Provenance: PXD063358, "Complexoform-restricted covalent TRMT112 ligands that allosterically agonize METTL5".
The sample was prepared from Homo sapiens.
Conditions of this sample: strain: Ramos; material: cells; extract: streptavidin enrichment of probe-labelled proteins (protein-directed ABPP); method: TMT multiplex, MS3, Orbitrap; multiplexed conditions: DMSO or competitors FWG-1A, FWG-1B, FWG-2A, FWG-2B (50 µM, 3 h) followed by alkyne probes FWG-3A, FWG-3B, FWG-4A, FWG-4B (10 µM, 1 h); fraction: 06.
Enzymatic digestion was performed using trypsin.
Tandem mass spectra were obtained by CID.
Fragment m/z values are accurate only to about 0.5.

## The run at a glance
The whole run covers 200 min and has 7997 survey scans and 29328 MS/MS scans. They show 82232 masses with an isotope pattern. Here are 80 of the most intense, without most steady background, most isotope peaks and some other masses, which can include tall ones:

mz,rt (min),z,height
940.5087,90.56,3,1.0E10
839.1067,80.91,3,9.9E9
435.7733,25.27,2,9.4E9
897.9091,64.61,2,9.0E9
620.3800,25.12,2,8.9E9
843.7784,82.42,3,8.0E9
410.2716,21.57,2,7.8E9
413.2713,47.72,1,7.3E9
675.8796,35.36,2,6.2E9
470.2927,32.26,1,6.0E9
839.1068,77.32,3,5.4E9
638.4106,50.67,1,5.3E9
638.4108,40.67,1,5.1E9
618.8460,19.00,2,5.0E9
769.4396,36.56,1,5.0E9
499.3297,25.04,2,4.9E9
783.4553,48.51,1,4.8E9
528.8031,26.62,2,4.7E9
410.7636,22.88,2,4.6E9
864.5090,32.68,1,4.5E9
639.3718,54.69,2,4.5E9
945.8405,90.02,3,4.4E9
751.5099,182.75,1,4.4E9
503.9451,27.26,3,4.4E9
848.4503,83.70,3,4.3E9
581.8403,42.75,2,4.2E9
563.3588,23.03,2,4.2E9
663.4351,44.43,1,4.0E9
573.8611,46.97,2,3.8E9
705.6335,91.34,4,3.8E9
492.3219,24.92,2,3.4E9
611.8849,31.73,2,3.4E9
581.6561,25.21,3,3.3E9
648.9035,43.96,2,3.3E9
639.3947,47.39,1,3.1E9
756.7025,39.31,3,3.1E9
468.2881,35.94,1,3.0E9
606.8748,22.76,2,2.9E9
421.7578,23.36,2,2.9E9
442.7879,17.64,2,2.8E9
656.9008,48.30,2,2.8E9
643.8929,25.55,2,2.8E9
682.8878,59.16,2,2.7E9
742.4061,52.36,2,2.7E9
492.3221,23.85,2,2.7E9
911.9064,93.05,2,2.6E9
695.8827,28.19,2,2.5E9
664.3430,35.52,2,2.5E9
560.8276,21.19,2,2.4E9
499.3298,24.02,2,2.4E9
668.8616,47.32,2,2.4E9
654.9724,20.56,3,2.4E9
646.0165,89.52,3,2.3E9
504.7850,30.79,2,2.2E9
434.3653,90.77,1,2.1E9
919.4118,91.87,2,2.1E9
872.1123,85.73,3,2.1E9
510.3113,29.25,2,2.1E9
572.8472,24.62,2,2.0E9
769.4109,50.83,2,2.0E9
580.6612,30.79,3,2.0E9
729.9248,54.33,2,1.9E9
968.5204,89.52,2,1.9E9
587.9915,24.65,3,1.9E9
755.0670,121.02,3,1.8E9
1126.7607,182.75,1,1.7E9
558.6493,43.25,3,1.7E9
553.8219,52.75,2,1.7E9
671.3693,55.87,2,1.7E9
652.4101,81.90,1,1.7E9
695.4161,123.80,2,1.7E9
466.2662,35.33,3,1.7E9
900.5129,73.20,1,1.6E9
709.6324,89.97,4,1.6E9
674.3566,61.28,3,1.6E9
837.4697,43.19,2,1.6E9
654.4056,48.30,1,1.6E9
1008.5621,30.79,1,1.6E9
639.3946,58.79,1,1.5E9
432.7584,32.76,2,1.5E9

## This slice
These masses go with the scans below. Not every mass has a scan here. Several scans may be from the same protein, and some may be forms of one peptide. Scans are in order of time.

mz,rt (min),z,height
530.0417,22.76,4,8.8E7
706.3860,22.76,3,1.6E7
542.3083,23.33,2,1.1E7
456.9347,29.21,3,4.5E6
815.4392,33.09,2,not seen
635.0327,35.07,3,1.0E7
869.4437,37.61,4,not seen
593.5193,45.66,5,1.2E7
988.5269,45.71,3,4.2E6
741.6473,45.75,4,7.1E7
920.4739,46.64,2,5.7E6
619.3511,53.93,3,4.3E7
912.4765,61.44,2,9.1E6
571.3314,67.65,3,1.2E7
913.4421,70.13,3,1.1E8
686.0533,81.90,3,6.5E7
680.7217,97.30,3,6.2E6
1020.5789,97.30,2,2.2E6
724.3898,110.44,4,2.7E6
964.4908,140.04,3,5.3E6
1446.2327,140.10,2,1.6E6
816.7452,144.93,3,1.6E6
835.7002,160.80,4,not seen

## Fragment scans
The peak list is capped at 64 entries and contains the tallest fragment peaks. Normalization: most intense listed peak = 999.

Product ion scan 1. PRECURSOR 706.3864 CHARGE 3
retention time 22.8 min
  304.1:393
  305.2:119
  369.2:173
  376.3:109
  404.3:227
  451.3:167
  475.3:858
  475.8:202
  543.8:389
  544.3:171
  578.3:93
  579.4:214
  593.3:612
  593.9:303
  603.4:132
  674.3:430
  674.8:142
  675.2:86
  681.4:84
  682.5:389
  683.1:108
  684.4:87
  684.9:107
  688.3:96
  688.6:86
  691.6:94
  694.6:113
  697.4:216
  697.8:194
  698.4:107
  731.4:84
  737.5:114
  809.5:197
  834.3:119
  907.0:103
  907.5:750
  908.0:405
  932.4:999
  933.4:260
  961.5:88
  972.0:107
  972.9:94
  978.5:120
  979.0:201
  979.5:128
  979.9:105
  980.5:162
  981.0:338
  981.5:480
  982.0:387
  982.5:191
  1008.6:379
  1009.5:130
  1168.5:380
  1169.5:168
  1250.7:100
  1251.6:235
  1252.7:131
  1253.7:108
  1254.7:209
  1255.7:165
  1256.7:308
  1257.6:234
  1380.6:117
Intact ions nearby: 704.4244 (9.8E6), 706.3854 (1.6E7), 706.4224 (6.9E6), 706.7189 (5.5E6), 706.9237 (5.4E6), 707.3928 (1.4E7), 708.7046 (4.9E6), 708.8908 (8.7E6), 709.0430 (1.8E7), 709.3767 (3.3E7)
Ions assigned: 304.1 y2 | 932.4 y8 | 1168.5 y10 | 1380.6 y12 | 737.5 b1 | 369.2 b1^2+ | 475.3 b3^2+ | 543.8 b4^2+ | 593.3 b5^2+ | 907.5 b11^2+ | 972.0 b12^2+ | 933.4 y8 iso1 | 1169.5 y10 iso1
Proposed peptides:
1. [TMTpro]-K[TMTpro]PDHVPISSEDER (prob. 0.99)
Source protein: Ubiquitin-like modifier-activating enzyme 6 (UBA6, A0AVT1)

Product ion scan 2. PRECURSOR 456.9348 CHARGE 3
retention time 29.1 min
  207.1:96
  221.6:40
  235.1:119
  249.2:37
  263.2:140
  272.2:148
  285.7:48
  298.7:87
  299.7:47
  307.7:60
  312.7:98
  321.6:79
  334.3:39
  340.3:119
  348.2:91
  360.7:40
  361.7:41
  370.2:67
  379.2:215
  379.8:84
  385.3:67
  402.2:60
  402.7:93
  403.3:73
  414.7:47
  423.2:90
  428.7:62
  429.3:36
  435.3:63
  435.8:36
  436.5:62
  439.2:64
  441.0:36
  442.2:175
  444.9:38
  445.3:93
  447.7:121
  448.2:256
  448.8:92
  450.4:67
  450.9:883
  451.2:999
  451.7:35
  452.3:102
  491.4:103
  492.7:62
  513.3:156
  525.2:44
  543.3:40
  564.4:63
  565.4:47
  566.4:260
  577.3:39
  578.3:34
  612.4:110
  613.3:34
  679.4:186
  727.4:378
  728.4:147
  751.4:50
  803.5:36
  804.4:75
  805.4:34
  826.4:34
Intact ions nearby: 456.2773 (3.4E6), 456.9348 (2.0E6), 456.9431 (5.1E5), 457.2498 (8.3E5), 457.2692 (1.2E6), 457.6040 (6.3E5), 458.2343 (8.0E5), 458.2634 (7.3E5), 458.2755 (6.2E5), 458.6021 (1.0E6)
Ions assigned: 272.2 y2 | 385.3 y3 | 513.3 y4 | 612.4 y5 | 727.4 y6 | 826.4 y7 | 442.2 b1 | 543.3 b2 | 379.2 b4^2+ | 428.7 b5^2+ | 492.7 b6^2+ | 451.2 p-18^3+ | 613.3 y5 iso1 | 728.4 y6 iso1
Proposed peptides:
1. [TMTpro]-HTVDVQLPR (prob. 0.99)
Source protein: Isoform 3 of Ligand-dependent corepressor (LCOR, Q96JN0-3)

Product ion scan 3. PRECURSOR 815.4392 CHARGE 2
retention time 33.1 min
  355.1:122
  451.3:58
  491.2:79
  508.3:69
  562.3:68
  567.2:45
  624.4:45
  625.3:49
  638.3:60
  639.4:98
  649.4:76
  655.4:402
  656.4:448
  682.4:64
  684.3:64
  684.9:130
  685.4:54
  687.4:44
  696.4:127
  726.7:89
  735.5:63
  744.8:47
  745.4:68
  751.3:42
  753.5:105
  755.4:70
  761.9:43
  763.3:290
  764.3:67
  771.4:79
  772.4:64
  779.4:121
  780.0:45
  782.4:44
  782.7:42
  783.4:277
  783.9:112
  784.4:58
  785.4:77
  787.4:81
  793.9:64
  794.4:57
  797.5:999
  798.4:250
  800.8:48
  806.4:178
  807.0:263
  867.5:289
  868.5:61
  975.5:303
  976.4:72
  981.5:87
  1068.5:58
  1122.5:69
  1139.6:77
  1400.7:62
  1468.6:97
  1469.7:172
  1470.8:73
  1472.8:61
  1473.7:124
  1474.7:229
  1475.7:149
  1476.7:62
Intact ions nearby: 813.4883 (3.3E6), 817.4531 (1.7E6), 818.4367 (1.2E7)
Ions assigned: 451.3 y1 | 508.3 y2 | 655.4 y3 | 867.5 y5 | 981.5 y6 | 1068.5 y7 | 1139.6 y8 | 562.3 b3 | 649.4 b4 | 763.3 b5 | 975.5 b7 | 638.3 y3-17 | 745.4 b5-18 | 806.4 p-18^2+ | 764.3 b5 iso1 | 868.5 y5 iso1 | 976.4 b7 iso1
Proposed peptides:
1. [TMTpro]-GEASNPDFGK[TMTpro] (prob. 0.99)
Source protein: Solute carrier organic anion transporter family member 4A1 (SLCO4A1, Q96BD0)

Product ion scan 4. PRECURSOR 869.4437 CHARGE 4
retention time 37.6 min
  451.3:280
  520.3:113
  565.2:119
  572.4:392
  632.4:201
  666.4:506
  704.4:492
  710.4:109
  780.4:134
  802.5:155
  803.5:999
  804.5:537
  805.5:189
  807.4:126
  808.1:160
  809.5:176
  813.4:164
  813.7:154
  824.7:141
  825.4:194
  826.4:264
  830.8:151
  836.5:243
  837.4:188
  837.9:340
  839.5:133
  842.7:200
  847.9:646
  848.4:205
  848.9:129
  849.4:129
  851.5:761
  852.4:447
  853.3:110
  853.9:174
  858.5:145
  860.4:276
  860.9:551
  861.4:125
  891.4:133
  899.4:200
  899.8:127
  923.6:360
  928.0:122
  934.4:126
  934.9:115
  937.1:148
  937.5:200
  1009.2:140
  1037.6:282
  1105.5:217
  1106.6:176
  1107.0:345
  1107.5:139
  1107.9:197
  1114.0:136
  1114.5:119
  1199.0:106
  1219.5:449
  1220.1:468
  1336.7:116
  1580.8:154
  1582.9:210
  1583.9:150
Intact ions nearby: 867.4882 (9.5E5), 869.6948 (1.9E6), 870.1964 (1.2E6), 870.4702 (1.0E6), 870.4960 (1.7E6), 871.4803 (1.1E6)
Ions assigned: 451.3 y1 | 666.4 y3 | 836.5 y5 | 923.6 y6 | 934.4 y15^2+ | 1107.0 y18^2+ | 1219.5 y20^2+ | 813.7 y20^3+ | 1336.7 y22^2+ | 520.3 b2 | 704.4 b4 | 803.5 b5 | 1037.6 b7 | 632.4 b9^2+ | 848.4 b13^2+ | 1114.0 b18^2+ | 851.5 b21^3+ | 1199.0 b20-18^2+ | 565.2 y2 or y13^3+ | 804.5 b5 iso1
Proposed peptides:
1. [TMTpro]-SQLAVPHPETQDSSTQTDTSHSGITNK[TMTpro] (prob. 0.99)
Source protein: Sperm-associated antigen 5 (SPAG5, Q96R06)

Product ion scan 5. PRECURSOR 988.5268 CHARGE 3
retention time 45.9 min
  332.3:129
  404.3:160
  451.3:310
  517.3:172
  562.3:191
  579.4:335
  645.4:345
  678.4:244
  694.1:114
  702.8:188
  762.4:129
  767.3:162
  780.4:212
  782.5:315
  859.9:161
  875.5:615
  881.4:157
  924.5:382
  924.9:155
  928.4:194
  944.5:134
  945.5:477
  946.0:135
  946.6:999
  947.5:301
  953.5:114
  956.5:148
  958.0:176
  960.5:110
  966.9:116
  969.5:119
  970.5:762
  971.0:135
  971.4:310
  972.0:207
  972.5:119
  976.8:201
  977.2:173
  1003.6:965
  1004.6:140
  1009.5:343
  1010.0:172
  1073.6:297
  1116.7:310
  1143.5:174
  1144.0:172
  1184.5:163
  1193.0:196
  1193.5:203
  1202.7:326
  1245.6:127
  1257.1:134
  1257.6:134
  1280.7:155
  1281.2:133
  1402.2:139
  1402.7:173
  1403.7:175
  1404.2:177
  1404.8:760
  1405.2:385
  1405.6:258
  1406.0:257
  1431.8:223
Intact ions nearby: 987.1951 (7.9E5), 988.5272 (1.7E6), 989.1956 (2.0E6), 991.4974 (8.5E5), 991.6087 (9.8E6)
Ions assigned: 451.3 y1 | 579.4 y2 | 678.4 y3 | 946.6 y6 | 1003.6 y7 | 1116.7 y8 | 1245.6 y9 | 1431.8 y11 | 875.5 y18^3+ | 859.9 b12^2+ | 924.5 b13^2+ | 1009.5 b15^2+ | 1143.5 b18^2+ | 1193.0 b19^2+ | 1257.1 b20^2+ | 562.3 y2-17 | 881.4 b7-17 | 972.0 b14-18^2+ | 947.5 y6 iso1 | 1004.6 y7 iso1
Proposed peptides:
1. VLQHYQESDK[TMTpro]GEELGPGNVQK[TMTpro] (prob. 0.90)
Source protein: Mitochondrial carrier homolog 2 (MTCH2, Q9Y6C9)

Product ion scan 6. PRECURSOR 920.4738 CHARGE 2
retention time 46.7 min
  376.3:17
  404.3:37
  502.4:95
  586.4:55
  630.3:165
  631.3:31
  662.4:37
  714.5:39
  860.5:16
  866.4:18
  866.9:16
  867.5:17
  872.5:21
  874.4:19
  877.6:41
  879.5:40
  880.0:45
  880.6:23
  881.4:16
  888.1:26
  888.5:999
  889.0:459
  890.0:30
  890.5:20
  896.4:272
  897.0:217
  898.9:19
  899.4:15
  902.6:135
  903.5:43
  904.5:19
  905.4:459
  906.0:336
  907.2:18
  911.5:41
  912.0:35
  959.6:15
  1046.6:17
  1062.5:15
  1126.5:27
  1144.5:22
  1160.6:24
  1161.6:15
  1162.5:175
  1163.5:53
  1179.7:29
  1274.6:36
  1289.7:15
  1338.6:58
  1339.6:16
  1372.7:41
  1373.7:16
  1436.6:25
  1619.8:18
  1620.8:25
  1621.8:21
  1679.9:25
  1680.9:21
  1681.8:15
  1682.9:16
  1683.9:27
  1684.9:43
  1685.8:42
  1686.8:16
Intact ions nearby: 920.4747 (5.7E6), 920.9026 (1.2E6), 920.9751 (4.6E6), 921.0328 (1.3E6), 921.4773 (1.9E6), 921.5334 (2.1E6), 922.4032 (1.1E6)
Ions assigned: 502.4 y4 | 714.5 y6 | 872.5 y8 | 1160.6 y11 | 1436.6 y13 | 404.3 b1 | 1126.5 b8 | 1338.6 b10 | 662.4 b3-18 | 911.5 p-18^2+ | 1161.6 y11 iso1 | 1339.6 b10 iso1
Proposed peptides:
1. [TMTpro]-VM[Oxidation]ENSSGTPDILTR (prob. 0.90)
Source protein: Aurora kinase B (AURKB, Q96GD4)

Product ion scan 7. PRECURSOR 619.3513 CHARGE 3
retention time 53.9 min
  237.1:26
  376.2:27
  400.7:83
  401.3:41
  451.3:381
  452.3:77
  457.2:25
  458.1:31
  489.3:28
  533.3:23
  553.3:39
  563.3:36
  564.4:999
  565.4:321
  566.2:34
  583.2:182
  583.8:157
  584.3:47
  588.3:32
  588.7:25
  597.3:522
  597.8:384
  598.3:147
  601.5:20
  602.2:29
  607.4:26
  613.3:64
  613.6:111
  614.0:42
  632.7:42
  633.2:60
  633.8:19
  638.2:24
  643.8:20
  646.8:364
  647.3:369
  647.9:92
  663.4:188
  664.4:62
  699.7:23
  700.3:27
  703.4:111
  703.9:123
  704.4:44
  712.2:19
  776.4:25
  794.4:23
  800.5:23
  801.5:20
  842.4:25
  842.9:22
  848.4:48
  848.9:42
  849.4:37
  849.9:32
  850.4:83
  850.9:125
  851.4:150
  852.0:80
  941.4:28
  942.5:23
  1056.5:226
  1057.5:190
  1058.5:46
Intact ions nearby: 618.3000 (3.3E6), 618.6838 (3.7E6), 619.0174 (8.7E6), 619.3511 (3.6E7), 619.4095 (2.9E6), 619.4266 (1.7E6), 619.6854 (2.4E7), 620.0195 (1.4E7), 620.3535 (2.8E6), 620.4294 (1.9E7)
Ions assigned: 451.3 y1 | 564.4 y2 | 663.4 y3 | 800.5 y4 | 400.7 y4^2+ | 533.3 b2 | 794.4 b5 | 941.4 b6 | 1056.5 b7 | 597.3 b8^2+ | 647.3 b9^2+ | 703.9 b10^2+ | 776.4 b5-18 | 613.6 p-18^3+ | 452.3 y1 iso1 | 565.4 y2 iso1 | 664.4 y3 iso1 | 1057.5 b7 iso1
Proposed peptides:
1. [TMTpro]-EVSSSFDHVIK[TMTpro] (prob. 0.99)
Source protein: Mitochondrial carrier homolog 2 (MTCH2, Q9Y6C9)

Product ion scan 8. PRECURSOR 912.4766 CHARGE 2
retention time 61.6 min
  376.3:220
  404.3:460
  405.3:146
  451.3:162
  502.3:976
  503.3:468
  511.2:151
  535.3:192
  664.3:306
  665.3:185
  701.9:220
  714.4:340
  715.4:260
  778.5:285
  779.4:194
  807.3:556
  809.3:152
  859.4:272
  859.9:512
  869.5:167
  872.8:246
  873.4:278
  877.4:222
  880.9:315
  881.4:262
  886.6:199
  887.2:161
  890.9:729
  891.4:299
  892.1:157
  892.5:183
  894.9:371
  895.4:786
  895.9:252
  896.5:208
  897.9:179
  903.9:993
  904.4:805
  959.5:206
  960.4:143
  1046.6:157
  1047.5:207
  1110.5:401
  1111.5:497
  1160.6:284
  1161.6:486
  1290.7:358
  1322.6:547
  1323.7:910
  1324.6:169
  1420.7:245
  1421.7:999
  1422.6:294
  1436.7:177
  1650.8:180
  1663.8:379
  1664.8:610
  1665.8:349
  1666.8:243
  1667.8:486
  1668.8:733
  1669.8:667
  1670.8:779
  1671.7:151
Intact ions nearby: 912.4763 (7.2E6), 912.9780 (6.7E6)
Relative to scan 6, this peptide measures about 15.99 Da lighter. Recurring here: that scan's b1, y4, y6 and y11. Shifted by that mass: scan 6's b8 to 1110.5, b10 to 1322.6, y13 to 1420.7.
Ions assigned: 502.3 y4 | 714.4 y6 | 959.5 y9 | 1046.6 y10 | 1160.6 y11 | 1420.7 y13 | 404.3 b1 | 535.3 b2 | 664.3 b3 | 778.5 b4 | 1110.5 b8 | 1322.6 b10 | 701.9 y13-18^2+ | 376.3 a1 | 405.3 b1 iso1 | 960.4 y9 iso1
Proposed peptides:
1. [TMTpro]-VMENSSGTPDILTR (prob. 0.99)
Source protein: Aurora kinase B (AURKB, Q96GD4)

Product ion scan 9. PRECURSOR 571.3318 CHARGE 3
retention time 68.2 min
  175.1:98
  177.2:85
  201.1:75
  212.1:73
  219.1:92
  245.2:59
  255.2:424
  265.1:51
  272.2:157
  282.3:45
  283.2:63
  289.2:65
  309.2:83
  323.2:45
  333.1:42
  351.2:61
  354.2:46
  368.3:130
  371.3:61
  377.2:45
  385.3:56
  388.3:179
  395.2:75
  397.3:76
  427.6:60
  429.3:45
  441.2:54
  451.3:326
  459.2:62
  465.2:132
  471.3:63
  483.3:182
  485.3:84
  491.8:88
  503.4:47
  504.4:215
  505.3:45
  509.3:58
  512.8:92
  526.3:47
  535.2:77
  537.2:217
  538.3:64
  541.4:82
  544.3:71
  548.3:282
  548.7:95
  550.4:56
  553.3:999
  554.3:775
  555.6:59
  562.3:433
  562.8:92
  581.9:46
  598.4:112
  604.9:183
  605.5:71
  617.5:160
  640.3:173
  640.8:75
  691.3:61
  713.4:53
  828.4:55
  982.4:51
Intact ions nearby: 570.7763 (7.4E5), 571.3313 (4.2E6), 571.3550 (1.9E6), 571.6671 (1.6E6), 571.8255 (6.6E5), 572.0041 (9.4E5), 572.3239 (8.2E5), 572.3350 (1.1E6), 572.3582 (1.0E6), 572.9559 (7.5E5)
Ions assigned: nothing assigned
Proposed peptides: unassigned

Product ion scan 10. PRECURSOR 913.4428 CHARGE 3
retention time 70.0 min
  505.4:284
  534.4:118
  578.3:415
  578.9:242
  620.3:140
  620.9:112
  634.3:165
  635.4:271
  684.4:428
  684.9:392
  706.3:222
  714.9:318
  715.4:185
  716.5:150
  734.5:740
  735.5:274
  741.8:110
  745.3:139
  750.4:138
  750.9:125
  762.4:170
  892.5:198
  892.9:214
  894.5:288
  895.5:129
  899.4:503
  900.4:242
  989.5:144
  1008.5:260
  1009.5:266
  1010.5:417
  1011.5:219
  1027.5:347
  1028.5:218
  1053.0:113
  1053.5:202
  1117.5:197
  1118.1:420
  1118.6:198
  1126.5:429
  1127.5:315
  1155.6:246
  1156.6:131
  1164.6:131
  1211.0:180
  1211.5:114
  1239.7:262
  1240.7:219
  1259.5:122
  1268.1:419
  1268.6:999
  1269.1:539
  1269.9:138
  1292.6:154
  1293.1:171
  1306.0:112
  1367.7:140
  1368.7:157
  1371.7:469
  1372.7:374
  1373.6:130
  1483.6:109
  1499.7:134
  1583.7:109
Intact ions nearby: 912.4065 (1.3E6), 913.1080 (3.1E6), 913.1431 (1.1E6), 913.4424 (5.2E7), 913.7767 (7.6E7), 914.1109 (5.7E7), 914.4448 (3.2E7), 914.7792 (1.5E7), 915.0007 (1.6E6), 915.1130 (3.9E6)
Ions assigned: nothing assigned
Proposed peptides: unassigned

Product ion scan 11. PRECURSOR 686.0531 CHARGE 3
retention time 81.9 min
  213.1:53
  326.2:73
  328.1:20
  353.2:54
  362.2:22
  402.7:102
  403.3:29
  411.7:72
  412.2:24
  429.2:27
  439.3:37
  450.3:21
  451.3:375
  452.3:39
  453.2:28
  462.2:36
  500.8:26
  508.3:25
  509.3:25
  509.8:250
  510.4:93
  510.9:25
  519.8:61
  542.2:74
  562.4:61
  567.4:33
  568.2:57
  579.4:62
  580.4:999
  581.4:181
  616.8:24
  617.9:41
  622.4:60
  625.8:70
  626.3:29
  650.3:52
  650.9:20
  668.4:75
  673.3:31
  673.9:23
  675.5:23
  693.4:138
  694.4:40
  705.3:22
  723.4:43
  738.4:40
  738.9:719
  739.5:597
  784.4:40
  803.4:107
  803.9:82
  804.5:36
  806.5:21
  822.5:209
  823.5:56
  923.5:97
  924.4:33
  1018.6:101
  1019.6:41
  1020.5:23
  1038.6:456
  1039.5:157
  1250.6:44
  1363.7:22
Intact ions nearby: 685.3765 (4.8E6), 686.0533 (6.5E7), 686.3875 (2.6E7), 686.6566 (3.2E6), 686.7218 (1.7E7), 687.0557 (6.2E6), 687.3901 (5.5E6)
Ions assigned: 451.3 y1 | 580.4 y2 | 693.4 y3 | 806.5 y4 | 1018.6 y6 | 509.8 y6^2+ | 567.4 y7^2+ | 617.9 y8^2+ | 622.4 b3 | 723.4 b4 | 822.5 b5 | 923.5 b6 | 462.2 b6^2+ | 1038.6 b7 | 519.8 b7^2+ | 1250.6 b9 | 625.8 b9^2+ | 1363.7 b10 | 738.9 b11^2+ | 803.4 b12^2+ | 562.4 y2-18 | 675.5 y3-18 | 705.3 b4-18 | 616.8 b9-18^2+ | 673.3 b10-18^2+ | 452.3 y1 iso1 | 581.4 y2 iso1 | 694.4 y3 iso1 | 823.5 b5 iso1 | 924.4 b6 iso1 | 1019.6 y6 iso1 | 1039.5 b7 iso1
Proposed peptides:
1. [TMTpro]-GM[Oxidation]ITVTDPDLIEK[TMTpro] (prob. 0.99)
Source protein: Ubiquitin-like modifier-activating enzyme 6 (UBA6, A0AVT1)

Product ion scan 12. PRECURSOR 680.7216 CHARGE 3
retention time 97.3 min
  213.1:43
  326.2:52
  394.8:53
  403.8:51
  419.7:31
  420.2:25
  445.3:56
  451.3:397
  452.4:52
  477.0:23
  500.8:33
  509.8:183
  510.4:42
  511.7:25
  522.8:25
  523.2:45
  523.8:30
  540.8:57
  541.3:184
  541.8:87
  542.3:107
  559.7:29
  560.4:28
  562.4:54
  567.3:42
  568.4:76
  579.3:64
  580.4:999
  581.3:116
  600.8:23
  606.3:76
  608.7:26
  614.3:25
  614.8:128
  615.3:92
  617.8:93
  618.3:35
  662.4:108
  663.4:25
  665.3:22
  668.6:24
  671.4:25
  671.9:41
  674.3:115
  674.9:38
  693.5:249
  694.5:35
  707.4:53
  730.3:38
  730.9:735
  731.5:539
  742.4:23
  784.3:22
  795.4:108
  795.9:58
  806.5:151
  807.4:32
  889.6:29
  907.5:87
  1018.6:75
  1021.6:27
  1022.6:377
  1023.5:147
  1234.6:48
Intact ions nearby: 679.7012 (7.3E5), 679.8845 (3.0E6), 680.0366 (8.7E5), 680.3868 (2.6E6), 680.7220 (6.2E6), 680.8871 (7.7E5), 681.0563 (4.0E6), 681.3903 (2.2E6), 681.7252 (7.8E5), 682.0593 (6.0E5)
Against scan 11, the neutral mass is about 15.99 Da lighter. Shared peaks include that scan's y1, y2, y3, y6, y6^2+ and y7^2+. Moved by the same mass, divided by the ion's charge: scan 11's b3 to 606.3, b4 to 707.4, b6 to 907.5, b7 to 1022.6, b7^2+ to 511.7.
Ions assigned: 451.3 y1 | 580.4 y2 | 693.5 y3 | 1018.6 y6 | 509.8 y6^2+ | 567.3 y7^2+ | 606.3 b3 | 707.4 b4 | 907.5 b6 | 1022.6 b7 | 511.7 b7^2+ | 560.4 b8^2+ | 674.3 b10^2+ | 730.9 b11^2+ | 795.4 b12^2+ | 562.4 y2-18 | 665.3 b10-18^2+ | 617.8 b9^2+ or y8^2+ | 806.5 y4 or b5 | 452.4 y1 iso1 | 581.3 y2 iso1 | 694.5 y3 iso1 | 1023.5 b7 iso1
Proposed peptides:
1. [TMTpro]-GMITVTDPDLIEK[TMTpro] (prob. 0.99)
Source protein: Ubiquitin-like modifier-activating enzyme 6 (UBA6, A0AVT1)

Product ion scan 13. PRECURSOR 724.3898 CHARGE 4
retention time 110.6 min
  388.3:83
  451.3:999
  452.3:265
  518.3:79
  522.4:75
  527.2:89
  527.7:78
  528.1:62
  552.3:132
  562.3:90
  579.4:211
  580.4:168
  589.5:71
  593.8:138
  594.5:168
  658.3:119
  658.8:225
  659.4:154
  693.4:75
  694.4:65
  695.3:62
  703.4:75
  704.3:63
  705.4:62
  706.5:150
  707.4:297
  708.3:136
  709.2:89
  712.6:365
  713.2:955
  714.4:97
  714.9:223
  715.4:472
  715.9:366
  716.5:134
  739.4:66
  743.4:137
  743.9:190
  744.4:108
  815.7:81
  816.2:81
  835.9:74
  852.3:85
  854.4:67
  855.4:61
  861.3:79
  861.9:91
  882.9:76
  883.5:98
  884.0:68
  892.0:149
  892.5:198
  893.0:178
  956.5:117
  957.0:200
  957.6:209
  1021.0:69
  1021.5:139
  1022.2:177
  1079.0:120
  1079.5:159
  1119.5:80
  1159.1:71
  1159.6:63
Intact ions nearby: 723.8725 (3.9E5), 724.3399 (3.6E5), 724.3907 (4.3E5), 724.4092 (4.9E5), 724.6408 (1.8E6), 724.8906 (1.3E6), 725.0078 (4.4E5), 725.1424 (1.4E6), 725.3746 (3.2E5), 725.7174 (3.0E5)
Ions assigned: 451.3 y1 | 579.4 y2 | 739.4 y3 | 854.4 y4 | 861.3 b5 | 593.8 b8^2+ | 658.3 b9^2+ | 715.4 b10^2+ | 743.9 b11^2+ | 892.5 b14^2+ | 957.0 b15^2+ | 1021.5 b16^2+ | 1079.0 b17^2+ | 562.3 y2-17 | 452.3 y1 iso1
Proposed peptides:
1. [TMTpro]-LGRDDVLLELGPSIEEDC[Carbamidomethyl]QK[TMTpro] (prob. 0.99)
Source protein: Myeloid differentiation primary response protein MyD88 (MYD88, Q99836)

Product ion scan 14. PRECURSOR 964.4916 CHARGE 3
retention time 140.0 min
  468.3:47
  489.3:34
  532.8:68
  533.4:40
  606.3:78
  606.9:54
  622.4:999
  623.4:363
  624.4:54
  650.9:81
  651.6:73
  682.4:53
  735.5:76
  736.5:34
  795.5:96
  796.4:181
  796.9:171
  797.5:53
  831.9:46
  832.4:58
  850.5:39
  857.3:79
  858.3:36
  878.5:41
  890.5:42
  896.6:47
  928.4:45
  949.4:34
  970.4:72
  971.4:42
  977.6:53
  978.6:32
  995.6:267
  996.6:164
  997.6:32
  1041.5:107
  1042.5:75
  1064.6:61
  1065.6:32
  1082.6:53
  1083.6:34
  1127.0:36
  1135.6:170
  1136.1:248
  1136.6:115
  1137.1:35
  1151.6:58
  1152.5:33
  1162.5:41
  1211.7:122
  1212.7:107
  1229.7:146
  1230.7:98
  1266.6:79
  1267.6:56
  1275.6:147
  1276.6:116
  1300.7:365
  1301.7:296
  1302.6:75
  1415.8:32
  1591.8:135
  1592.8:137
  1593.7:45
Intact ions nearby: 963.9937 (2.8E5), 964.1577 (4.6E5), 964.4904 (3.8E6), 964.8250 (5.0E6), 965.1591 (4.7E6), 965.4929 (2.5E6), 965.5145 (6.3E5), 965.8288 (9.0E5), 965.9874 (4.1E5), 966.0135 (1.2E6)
Ions assigned: 622.4 y6 | 735.5 y7 | 850.5 y8 | 1151.6 y11 | 1266.6 y12 | 1591.8 y15 | 796.4 y15^2+ | 831.9 y16^2+ | 682.4 b3 | 795.5 b4 | 896.6 b5 | 995.6 b6 | 1082.6 b7 | 1229.7 b8 | 1300.7 b9 | 650.9 b9^2+ | 1135.6 b18^2+ | 878.5 b5-18 | 977.6 b6-18 | 1064.6 b7-18 | 1211.7 b8-18 | 890.5 b14-18^2+ | 623.4 y6 iso1 | 736.5 y7 iso1 | 978.6 b6-18 iso1 | 996.6 b6 iso1 | 1065.6 b7-18 iso1 | 1083.6 b7 iso1 | 1152.5 y11 iso1 | 1230.7 b8 iso1 | 1267.6 y12 iso1 | 1301.7 b9 iso1 | 1592.8 y15 iso1
Proposed peptides:
1. [TMTpro]-YVDLTVSFAPDIDGDEDLPGPPVR (prob. 0.99)
Source protein: Ubiquitin-like modifier-activating enzyme 6 (UBA6, A0AVT1)

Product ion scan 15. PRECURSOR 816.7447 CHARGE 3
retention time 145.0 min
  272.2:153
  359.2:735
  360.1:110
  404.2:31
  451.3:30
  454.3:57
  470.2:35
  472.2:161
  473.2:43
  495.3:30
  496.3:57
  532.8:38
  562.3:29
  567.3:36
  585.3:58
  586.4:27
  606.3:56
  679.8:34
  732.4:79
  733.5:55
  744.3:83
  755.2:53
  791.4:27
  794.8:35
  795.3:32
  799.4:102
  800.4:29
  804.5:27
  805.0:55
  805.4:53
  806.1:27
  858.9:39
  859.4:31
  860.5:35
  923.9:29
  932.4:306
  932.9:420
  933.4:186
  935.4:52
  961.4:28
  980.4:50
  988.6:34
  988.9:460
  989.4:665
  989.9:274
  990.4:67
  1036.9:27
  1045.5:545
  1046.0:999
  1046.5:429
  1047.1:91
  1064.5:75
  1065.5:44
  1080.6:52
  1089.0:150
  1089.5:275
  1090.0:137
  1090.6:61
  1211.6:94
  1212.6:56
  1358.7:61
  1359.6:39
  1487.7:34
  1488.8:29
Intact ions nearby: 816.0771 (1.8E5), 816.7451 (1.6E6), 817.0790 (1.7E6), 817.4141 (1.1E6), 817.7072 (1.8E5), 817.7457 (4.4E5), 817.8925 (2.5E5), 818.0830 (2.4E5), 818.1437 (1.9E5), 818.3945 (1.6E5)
Ions assigned: 272.2 y2 | 359.2 y3 | 472.2 y4 | 585.3 y5 | 732.4 y6 | 860.5 y7 | 961.4 y8 | 606.3 b3 | 935.4 b6 | 1064.5 b7 | 1211.6 b8 | 1358.7 b9 | 679.8 b9^2+ | 1487.7 b10 | 744.3 b10^2+ | 794.8 b11^2+ | 858.9 b12^2+ | 932.9 b13^2+ | 989.4 b14^2+ | 1046.0 b15^2+ | 1089.5 b16^2+ | 454.3 y4-18 | 567.3 y5-18 | 805.0 y13-18^2+ | 804.5 b5-18 | 360.1 y3 iso1 | 473.2 y4 iso1 | 586.4 y5 iso1 | 1065.5 b7 iso1 | 1212.6 b8 iso1 | 1359.6 b9 iso1 | 1488.8 b10 iso1
Proposed peptides:
1. [TMTpro]-EDGESLEFFETQFILSPR (prob. 0.99)
Source protein: TRAF-interacting protein with FHA domain-containing protein A (TIFA, Q96CG3)

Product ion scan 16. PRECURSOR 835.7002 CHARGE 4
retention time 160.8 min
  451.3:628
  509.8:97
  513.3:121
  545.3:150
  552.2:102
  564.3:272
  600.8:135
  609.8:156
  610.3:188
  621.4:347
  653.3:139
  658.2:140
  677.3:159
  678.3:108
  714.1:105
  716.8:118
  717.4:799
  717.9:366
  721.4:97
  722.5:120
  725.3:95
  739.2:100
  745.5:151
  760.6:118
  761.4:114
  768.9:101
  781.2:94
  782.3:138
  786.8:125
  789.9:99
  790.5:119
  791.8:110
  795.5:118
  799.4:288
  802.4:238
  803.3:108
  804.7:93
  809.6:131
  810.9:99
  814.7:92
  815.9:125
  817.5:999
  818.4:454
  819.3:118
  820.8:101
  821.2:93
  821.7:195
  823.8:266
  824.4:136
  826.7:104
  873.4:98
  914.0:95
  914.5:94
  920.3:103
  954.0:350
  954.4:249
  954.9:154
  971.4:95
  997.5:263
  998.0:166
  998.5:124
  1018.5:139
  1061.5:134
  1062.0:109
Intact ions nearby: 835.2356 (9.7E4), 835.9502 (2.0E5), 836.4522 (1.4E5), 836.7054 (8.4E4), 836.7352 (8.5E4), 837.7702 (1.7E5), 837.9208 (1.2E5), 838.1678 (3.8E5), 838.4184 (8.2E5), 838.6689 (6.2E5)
Ions assigned: 451.3 y1 | 564.3 y2 | 621.4 y3 | 722.5 y4 | 954.0 y16^2+ | 997.5 y17^2+ | 677.3 b4 | 790.5 b5 | 1018.5 b7 | 717.4 b11^2+ | 1061.5 y18^2+ or y7-18
Proposed peptides:
1. [TMTpro]-ASDVLLDVTQSPGDGSGLMLEEVTGLK[TMTpro] (prob. 0.90)
Source protein: ATPase family gene 2 protein homolog A (AFG2A, Q8NB90)

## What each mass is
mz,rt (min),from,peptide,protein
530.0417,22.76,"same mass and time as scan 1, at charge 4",[TMTpro]-K[TMTpro]PDHVPISSEDER,UBA6
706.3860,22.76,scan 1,[TMTpro]-K[TMTpro]PDHVPISSEDER,UBA6
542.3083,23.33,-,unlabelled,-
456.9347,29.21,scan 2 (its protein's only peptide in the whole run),[TMTpro]-HTVDVQLPR,LCOR (rests on one peptide)
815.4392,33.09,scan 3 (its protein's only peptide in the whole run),[TMTpro]-GEASNPDFGK[TMTpro],SLCO4A1 (rests on one peptide)
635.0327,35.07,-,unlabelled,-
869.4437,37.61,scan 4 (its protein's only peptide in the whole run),[TMTpro]-SQLAVPHPETQDSSTQTDTSHSGITNK[TMTpro],SPAG5 (rests on one peptide)
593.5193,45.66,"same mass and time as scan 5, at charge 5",VLQHYQESDK[TMTpro]GEELGPGNVQK[TMTpro],MTCH2
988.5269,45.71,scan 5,VLQHYQESDK[TMTpro]GEELGPGNVQK[TMTpro],MTCH2
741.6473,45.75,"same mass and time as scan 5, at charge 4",VLQHYQESDK[TMTpro]GEELGPGNVQK[TMTpro],MTCH2
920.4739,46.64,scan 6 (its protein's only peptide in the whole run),[TMTpro]-VM[Oxidation]ENSSGTPDILTR,AURKB (rests on one peptide)
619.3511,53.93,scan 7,[TMTpro]-EVSSSFDHVIK[TMTpro],MTCH2
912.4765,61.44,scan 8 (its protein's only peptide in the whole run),[TMTpro]-VMENSSGTPDILTR,AURKB (rests on one peptide)
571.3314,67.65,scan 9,unlabelled,-
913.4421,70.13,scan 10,unlabelled,-
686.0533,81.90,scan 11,[TMTpro]-GM[Oxidation]ITVTDPDLIEK[TMTpro],UBA6
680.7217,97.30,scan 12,[TMTpro]-GMITVTDPDLIEK[TMTpro],UBA6
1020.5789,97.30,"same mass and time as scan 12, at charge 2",[TMTpro]-GMITVTDPDLIEK[TMTpro],UBA6
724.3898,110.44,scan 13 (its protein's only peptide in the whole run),[TMTpro]-LGRDDVLLELGPSIEEDC[Carbamidomethyl]QK[TMTpro],MYD88 (rests on one peptide)
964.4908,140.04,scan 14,[TMTpro]-YVDLTVSFAPDIDGDEDLPGPPVR,UBA6
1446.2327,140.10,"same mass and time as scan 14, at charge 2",[TMTpro]-YVDLTVSFAPDIDGDEDLPGPPVR,UBA6
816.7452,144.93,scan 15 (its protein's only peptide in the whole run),[TMTpro]-EDGESLEFFETQFILSPR,TIFA (rests on one peptide)
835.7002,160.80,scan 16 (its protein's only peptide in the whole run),[TMTpro]-ASDVLLDVTQSPGDGSGLMLEEVTGLK[TMTpro],AFG2A (rests on one peptide)

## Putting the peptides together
- Scans 1, 11, 12 and 14: 3 peptides of Ubiquitin-like modifier-activating enzyme 6 (UBA6, A0AVT1). These scans cover residues 491-503, 810-822 and 1021-1044 of its 1052 residues.
- Scans 5 and 7: 2 peptides of Mitochondrial carrier homolog 2 (MTCH2, Q9Y6C9). These scans cover residues 91-122 of its 303 residues.